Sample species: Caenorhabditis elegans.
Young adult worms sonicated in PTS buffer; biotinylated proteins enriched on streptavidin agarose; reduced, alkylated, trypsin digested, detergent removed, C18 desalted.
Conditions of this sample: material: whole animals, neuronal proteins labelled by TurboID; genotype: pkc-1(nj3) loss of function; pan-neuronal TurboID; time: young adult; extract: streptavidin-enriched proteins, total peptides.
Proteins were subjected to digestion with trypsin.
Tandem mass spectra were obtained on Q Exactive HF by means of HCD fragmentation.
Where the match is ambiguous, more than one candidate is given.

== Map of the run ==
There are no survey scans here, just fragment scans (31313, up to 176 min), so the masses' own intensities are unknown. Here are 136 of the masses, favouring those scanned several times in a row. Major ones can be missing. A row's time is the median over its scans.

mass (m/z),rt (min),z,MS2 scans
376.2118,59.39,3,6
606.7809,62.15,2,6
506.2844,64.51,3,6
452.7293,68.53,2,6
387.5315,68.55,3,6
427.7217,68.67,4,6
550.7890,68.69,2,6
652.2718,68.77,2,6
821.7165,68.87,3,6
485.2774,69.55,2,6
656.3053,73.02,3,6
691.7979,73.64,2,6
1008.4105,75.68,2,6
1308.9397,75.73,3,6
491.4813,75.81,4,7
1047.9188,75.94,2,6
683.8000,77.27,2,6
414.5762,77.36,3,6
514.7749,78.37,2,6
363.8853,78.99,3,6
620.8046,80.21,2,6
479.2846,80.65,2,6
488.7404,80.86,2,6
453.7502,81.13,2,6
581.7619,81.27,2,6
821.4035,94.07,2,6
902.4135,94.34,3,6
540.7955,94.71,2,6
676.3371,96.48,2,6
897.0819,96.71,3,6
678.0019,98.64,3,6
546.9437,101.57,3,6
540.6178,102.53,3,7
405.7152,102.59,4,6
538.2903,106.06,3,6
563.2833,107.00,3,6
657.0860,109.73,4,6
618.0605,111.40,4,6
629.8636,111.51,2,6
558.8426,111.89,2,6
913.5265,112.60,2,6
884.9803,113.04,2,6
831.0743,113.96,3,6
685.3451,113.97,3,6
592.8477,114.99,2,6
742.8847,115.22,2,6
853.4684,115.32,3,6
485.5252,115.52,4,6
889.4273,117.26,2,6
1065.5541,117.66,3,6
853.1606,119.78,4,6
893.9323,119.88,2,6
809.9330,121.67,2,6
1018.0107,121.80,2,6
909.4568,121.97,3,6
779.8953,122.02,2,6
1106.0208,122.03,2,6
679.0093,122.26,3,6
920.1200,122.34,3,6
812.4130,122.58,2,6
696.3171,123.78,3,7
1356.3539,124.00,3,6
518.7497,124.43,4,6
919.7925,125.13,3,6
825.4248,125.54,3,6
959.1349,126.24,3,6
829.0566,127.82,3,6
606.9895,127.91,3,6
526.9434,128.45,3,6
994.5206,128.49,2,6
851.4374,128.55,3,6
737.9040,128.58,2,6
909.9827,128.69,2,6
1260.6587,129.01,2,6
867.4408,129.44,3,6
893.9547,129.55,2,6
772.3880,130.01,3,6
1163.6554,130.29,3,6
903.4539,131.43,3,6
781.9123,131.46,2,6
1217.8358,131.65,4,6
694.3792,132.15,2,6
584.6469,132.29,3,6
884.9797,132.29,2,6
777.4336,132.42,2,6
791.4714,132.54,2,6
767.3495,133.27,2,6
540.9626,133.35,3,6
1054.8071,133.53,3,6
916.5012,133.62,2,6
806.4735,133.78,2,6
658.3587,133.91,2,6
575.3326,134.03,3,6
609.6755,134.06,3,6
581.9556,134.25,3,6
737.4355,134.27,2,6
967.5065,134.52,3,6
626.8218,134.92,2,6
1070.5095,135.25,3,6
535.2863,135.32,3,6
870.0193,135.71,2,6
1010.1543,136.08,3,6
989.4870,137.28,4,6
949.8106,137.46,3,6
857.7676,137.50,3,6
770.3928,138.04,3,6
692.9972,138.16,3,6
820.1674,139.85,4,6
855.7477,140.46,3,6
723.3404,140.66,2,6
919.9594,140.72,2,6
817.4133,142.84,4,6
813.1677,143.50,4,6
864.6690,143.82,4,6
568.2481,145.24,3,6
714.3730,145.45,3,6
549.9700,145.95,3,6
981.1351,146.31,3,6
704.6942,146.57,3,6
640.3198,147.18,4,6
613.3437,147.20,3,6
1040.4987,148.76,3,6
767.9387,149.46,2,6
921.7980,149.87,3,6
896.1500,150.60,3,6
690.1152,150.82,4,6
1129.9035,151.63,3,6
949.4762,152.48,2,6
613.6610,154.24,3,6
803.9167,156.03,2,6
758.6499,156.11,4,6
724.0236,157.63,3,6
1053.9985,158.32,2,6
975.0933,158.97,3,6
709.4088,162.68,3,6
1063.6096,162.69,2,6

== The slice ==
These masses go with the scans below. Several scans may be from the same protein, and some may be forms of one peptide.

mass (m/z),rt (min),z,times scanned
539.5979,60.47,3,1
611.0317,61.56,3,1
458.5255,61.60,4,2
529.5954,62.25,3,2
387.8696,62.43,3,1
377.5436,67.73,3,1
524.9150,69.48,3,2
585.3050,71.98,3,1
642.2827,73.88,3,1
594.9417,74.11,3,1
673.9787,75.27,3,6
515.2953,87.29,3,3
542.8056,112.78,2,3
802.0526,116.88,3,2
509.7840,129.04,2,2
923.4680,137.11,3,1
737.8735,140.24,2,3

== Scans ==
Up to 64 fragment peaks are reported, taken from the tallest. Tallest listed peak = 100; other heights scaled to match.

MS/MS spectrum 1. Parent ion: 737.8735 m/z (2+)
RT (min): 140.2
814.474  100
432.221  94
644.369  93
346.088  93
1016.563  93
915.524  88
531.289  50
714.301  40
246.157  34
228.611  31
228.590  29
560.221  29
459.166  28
Matches:
  C[+39.9949]MALTTAVLVGEAR - more likely than not, 70%
Source protein: Probable methylmalonate-semialdehyde/malonate-semialdehyde dehydrogenase [acylating], mitochondrial (alh-8, P52713), if the peptide is right
Ions assigned: 246.157 y2; 432.221 y4; 531.289 y5; 644.369 y6; 814.474 y8; 915.524 y9; 1016.563 y10; 346.088 b3; 459.166 b4; 560.221 b5; 714.301 b7-H2O

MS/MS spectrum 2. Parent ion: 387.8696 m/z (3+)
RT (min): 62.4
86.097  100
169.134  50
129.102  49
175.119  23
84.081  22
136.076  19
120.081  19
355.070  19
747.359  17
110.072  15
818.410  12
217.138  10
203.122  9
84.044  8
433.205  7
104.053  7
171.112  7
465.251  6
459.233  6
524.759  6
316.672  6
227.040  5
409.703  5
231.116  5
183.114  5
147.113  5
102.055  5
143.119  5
Matches:
  LMVADAKEER - almost certain, 99%
Source protein: Enoyl reductase (ER) domain-containing protein (CELE_ZK829.7, Q23624)
Ions assigned: 175.119 y1; 433.205 y3; 316.672 y5^2+; 747.359 y6; 818.410 y7; 409.703 y7^2+; 459.233 y8^2+; 524.759 y9^2+; 217.138 a2; 143.119 internal VA-CO; 171.112 internal VA; 203.122 internal MV-CO; 231.116 internal MV; 84.044 imm. E-H2O; 84.081 imm. K-NH3; 86.097 imm. L/I; 102.055 imm. E; 104.053 imm. M

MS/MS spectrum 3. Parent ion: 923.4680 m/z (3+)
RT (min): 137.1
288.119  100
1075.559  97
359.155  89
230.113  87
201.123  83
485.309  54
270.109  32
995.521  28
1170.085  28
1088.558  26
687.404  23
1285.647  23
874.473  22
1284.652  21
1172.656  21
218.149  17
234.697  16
Matches:
  TVTQYWNESLTELKPQMSFPQLK - highly likely, 90%
Source protein: Probable methylmalonate-semialdehyde/malonate-semialdehyde dehydrogenase [acylating], mitochondrial (alh-8, P52713)
Ions assigned: 485.309 y4; 1075.559 y9; 995.521 y17^2+; 1088.558 y18^2+; 1170.085 y19^2+; 1284.652 y21^2+; 201.123 b2; 230.113 internal TQ

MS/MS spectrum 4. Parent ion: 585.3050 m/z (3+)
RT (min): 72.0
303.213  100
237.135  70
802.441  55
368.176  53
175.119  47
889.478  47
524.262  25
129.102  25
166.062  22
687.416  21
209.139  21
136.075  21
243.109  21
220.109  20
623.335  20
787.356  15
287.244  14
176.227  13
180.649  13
Matches: unknown

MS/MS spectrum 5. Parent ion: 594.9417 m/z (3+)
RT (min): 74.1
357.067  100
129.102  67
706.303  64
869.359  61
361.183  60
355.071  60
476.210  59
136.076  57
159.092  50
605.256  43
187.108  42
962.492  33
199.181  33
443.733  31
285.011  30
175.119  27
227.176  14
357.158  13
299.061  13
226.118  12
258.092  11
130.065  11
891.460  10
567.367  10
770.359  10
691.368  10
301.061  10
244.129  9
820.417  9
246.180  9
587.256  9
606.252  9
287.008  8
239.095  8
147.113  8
Matches:
  DKKPC[+57.0215]VWYTEN[+0.9840]GER - almost certain, 98%
Source protein: Eukaryotic translation initiation factor 3 subunit I (eif-3.I, Q965S8)
Ions assigned: 175.119 y1; 361.183 y3; 476.210 y4; 605.256 y5; 706.303 y6; 869.359 y7; 770.359 y12^2+; 244.129 b2; 226.118 b2-H2O; 258.092 internal PC[+57.0215]; 357.158 internal PC[+57.0215]V; 136.076 imm. Y; 159.092 imm. W

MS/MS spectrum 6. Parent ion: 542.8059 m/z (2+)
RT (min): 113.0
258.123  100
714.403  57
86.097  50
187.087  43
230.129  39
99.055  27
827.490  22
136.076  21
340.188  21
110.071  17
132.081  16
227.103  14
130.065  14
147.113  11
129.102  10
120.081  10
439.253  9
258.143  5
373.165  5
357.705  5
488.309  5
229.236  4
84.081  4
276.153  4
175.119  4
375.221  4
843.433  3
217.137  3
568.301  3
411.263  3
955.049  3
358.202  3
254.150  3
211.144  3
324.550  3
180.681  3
Matches:
  AWLPELVEK - almost certain, 99%
Source protein: Probable methylmalonate-semialdehyde/malonate-semialdehyde dehydrogenase [acylating], mitochondrial (alh-8, P52713)
Ions assigned: 147.113 y1; 276.153 y2; 375.221 y3; 488.309 y4; 714.403 y6; 357.705 y6^2+; 827.490 y7; 258.123 b2; 129.102 y1-H2O; 258.143 y2-H2O; 358.202 y3-NH3; 230.129 a2; 211.144 internal LP; 227.103 internal PE; 340.188 internal LPE; 439.253 internal PELV; 568.301 internal PELVE; 84.081 imm. K-NH3; 86.097 imm. L/I

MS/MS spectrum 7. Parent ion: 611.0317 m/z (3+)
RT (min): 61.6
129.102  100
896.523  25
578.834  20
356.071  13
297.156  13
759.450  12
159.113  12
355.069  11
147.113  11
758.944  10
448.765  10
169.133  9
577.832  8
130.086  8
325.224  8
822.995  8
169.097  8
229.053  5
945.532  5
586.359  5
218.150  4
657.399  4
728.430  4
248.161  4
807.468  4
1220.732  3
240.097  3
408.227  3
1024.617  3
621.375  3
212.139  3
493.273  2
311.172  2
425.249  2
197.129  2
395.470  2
Matches:
  SVKPAQPVKPAAAPVAATK - almost certain, 99%
Source protein: Hyaluronan/mRNA-binding protein domain-containing protein (vig-1, H2KYR1)
Ions assigned: 147.113 y1; 248.161 y2; 586.359 y6; 657.399 y7; 728.430 y8; 896.523 y10; 448.765 y10^2+; 1024.617 y11; 1220.732 y13; 758.944 y16^2+; 822.995 y17^2+; 807.468 b8; 129.102 y1-H2O; 130.086 y1-NH3; 169.097 b2-H2O; 159.113 a2; 297.156 internal PAQ; 311.172 internal PAAA; 325.224 internal VKP; 408.227 internal PAAAP; 425.249 internal KPAQ; 621.375 internal PAQPVK; 759.450 y16^2+ M+1

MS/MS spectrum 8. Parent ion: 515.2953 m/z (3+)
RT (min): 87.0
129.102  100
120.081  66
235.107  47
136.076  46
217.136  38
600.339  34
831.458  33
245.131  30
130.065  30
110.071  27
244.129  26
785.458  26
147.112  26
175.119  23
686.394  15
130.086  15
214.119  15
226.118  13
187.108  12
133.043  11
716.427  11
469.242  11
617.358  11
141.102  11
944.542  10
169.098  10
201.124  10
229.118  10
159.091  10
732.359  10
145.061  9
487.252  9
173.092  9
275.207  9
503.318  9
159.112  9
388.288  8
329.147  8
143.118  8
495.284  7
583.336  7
Matches:
  DKTAALLDVNDLKK - almost certain, 99%
Source protein: Eukaryotic translation initiation factor 3 subunit I (eif-3.I, Q965S8)
Ions assigned: 147.112 y1; 275.207 y2; 388.288 y3; 503.318 y4; 617.358 y5; 716.427 y6; 831.458 y7; 944.542 y8; 244.129 b2; 173.092 b3^2+; 487.252 b5; 600.339 b6; 129.102 y1-H2O; 130.086 y1-NH3; 226.118 b2-H2O; 469.242 b5-H2O; 329.147 internal DVN

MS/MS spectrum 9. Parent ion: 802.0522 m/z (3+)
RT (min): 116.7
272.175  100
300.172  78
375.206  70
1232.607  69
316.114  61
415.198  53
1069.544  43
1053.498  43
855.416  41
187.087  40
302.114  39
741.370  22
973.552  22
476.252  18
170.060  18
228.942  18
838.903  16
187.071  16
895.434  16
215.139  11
Matches:
  IWDAELGNC[+57.0215]LYTINHQTPMK - almost certain, 99%
Source protein: Eukaryotic translation initiation factor 3 subunit I (eif-3.I, Q965S8)
Ions assigned: 375.206 y3; 476.252 y4; 741.370 y6; 855.416 y7; 1069.544 y9; 1232.607 y10; 838.903 y14^2+; 895.434 y15^2+; 300.172 b2; 415.198 b3; 272.175 a2; 187.071 internal DA; 215.139 internal TI; 302.114 internal WD; 316.114 internal DAE

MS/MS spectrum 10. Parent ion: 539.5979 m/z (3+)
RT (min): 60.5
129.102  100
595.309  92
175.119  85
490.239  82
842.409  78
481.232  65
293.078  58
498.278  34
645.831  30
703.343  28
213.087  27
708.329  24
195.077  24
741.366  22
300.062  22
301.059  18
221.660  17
Matches:
  NPDTPIHTNESVHR - almost certain, 99%
Source protein: Eukaryotic translation initiation factor 3 subunit I (eif-3.I, Q965S8)
Ions assigned: 175.119 y1; 498.278 y4; 741.366 y6; 842.409 y7; 490.239 y8^2+; 595.309 y10^2+; 645.831 y11^2+; 703.343 y12^2+; 481.232 y8-H2O^2+; 195.077 b2-NH3; 213.087 internal PD

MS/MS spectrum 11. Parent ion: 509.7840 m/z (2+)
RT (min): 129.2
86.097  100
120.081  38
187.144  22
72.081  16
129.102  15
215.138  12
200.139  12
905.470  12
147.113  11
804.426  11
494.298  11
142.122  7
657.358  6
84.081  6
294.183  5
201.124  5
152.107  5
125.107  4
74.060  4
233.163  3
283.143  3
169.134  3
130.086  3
Matches:
  LTFYSLFK - almost certain, 99%
Source protein: Acyl-CoA-binding protein homolog 3 (acbp-3, Q20507)
Ions assigned: 147.113 y1; 294.183 y2; 494.298 y4; 657.358 y5; 804.426 y6; 905.470 y7; 215.138 b2; 129.102 y1-H2O; 130.086 y1-NH3; 187.144 a2; 201.124 internal SL; 74.060 imm. T; 84.081 imm. K-NH3; 86.097 imm. L/I; 120.081 imm. F

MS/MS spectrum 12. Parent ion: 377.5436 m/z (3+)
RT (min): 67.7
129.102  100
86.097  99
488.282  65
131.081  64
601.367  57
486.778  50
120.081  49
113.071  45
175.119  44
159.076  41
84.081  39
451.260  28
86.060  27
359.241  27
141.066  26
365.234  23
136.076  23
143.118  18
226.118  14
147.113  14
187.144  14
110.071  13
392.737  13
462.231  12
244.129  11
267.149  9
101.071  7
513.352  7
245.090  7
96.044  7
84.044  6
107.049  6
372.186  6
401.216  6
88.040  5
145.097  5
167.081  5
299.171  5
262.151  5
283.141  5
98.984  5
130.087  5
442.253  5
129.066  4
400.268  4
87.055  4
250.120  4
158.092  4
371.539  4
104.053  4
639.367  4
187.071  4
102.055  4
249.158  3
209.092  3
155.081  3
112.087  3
Matches:
  GTAGDKIEALR - almost certain, 99%
Source protein: Succinate--CoA ligase [ADP/GDP-forming] subunit alpha, mitochondrial (sucl-2, O02642)
Ions assigned: 175.119 y1; 359.241 y3; 488.282 y4; 601.367 y5; 365.234 y6^2+; 451.260 y8^2+; 486.778 y9^2+; 159.076 b2; 158.092 y1-NH3; 442.253 y8-H2O^2+; 141.066 b2-H2O; 131.081 a2; 371.539 precursor-H2O^3+; 101.071 internal AG-CO; 129.066 internal AG; 244.129 internal DK; 372.186 internal AGDK; 84.044 imm. E-H2O; 84.081 imm. K-NH3; 86.097 imm. L/I; 88.040 imm. D; 102.055 imm. E; 112.087 imm. R-NH3

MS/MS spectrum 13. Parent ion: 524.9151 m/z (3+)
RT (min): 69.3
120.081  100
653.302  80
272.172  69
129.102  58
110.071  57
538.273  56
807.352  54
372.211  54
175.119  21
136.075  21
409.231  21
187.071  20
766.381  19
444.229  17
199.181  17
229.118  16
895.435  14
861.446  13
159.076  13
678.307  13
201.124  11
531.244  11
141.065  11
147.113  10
Matches:
  KGEESFEIDEHPR - almost certain, 99%
Source protein: 3-ketoacyl-CoA thiolase, mitochondrial (acaa-2, O45552)
Ions assigned: 175.119 y1; 272.172 y2; 409.231 y3; 538.273 y4; 653.302 y5; 766.381 y6; 895.435 y7; 531.244 b5; 678.307 b6; 807.352 b7; 159.076 internal GE-CO; 187.071 internal GE; 201.124 internal ID-CO; 229.118 internal ID; 110.071 imm. H; 120.081 imm. F

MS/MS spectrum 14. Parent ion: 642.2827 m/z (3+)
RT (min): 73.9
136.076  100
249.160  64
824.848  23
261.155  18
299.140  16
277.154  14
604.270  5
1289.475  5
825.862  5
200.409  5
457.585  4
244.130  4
Matches:
  YIYYDEGTREDC[+57.0215]VNK - about even, 60%
Source protein: Glutathione S-transferase P 10 (gst-10, Q9N4X8), if the peptide is right
Ions assigned: 261.155 y2; 604.270 y10^2+; 824.848 y13^2+; 277.154 b2; 244.130 y2-NH3; 249.160 a2; 136.076 imm. Y

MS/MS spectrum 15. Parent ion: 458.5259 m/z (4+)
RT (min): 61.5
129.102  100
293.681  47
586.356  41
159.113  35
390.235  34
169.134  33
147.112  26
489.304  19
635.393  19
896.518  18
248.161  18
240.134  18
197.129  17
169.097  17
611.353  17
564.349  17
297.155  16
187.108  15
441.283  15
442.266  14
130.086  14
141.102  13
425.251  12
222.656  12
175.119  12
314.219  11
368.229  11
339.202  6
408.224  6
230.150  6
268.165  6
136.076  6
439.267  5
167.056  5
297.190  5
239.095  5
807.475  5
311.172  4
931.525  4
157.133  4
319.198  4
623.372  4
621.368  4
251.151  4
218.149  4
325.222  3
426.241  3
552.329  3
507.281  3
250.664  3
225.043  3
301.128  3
The same neutral mass as scan 7, in a different charge state and at about the same time. Shared peaks include that scan's b8, y1, y2, y6 and y10.
Matches:
  SVKPAQPVKPAAAPVAATK - almost certain, 99%
Source protein: Hyaluronan/mRNA-binding protein domain-containing protein (vig-1, H2KYR1)
Ions assigned: 147.112 y1; 248.161 y2; 319.198 y3; 390.235 y4; 489.304 y5; 586.356 y6; 293.681 y6^2+; 896.518 y10; 187.108 b2; 611.353 b6; 807.475 b8; 552.329 b11^2+; 623.372 b13^2+; 129.102 y1-H2O; 130.086 y1-NH3; 230.150 y2-H2O; 169.097 b2-H2O; 297.190 b3-H2O; 159.113 a2; 169.134 internal PV-CO; 197.129 internal PV; 240.134 internal PAA; 268.165 internal APV; 297.155 internal PAQ; 311.172 internal PAAA; 325.222 internal VKP; 339.202 internal AAPV; 368.229 internal KPAA; 408.224 internal PAAAP; 425.251 internal KPAQ; 564.349 internal PVKPAA; 621.368 internal PAQPVK

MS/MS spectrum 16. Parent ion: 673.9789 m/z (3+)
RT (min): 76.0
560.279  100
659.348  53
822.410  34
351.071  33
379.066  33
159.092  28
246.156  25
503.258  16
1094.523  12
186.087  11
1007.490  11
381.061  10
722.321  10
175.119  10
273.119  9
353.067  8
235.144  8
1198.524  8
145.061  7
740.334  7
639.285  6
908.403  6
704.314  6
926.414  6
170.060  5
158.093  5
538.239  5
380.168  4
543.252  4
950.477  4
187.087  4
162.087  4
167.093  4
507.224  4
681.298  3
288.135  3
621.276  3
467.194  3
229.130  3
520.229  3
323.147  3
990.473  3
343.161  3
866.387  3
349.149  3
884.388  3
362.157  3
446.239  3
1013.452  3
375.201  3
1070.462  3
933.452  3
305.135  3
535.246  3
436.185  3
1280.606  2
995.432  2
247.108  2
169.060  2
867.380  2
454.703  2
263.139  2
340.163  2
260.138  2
Matches: unassigned

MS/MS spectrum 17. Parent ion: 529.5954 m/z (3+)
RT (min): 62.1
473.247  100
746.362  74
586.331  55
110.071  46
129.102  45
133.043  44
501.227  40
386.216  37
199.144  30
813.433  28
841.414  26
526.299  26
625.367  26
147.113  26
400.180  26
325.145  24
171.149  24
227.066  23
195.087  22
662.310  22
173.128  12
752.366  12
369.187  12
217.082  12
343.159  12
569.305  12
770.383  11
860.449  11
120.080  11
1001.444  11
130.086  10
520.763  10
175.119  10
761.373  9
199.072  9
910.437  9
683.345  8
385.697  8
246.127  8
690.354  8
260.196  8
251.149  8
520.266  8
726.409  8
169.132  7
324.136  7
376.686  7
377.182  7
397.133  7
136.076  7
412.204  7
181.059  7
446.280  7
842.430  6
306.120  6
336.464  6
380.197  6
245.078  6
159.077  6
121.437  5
Matches:
  SERPVNSAC[+57.0215]ISPNR - almost certain, 99%
Source protein: Eukaryotic translation initiation factor 3 subunit I (eif-3.I, Q965S8)
Ions assigned: 175.119 y1; 386.216 y3; 473.247 y4; 586.331 y5; 746.362 y6; 217.082 b2; 569.305 b5; 683.345 b6; 770.383 b7; 385.697 b7^2+; 841.414 b8; 1001.444 b9; 501.227 b9^2+; 369.187 y3-NH3; 199.072 b2-H2O; 752.366 b7-H2O; 376.686 b7-H2O^2+; 377.182 b7-NH3^2+; 412.204 b8-H2O^2+; 159.077 internal SA; 133.043 imm. C(cam)

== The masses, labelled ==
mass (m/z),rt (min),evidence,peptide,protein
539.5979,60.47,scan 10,NPDTPIHTNESVHR,eif-3.I
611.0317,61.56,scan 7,SVKPAQPVKPAAAPVAATK,vig-1
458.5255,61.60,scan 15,SVKPAQPVKPAAAPVAATK,vig-1
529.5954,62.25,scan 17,SERPVNSAC[+57.0215]ISPNR,eif-3.I
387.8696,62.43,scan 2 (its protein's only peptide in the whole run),LMVADAKEER,Enoyl reductase (ER) domain-containing protein (Q23624) (rests on one peptide)
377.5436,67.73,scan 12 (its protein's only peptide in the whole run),GTAGDKIEALR,sucl-2 (rests on one peptide)
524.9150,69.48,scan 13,KGEESFEIDEHPR,acaa-2
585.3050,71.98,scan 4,not assigned,-
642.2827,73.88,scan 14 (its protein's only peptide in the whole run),YIYYDEGTREDC[+57.0215]VNK (uncertain),"gst-10, if the peptide is right (rests on one peptide)"
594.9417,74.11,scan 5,DKKPC[+57.0215]VWYTEN[+0.9840]GER,eif-3.I
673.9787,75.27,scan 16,not assigned,-
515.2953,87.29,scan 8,DKTAALLDVNDLKK,eif-3.I
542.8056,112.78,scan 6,AWLPELVEK,alh-8
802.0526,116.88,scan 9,IWDAELGNC[+57.0215]LYTINHQTPMK,eif-3.I
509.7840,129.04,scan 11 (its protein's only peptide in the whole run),LTFYSLFK,acbp-3 (rests on one peptide)
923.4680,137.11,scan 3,TVTQYWNESLTELKPQMSFPQLK,alh-8
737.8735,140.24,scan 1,C[+39.9949]MALTTAVLVGEAR (uncertain),"alh-8, if the peptide is right"

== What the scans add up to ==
- Scans 3 and 6: 2 peptides of Probable methylmalonate-semialdehyde/malonate-semialdehyde dehydrogenase [acylating], mitochondrial (alh-8, P52713). These scans cover residues 321-329 and 501-523 of its 523 residues. Scan 1 may belong here too.
- Scans 5, 8, 9, 10 and 17: 5 peptides of Eukaryotic translation initiation factor 3 subunit I (eif-3.I, Q965S8). These scans cover residues 31-44, 78-97, 177-190, 211-224 and 230-243 of its 327 residues.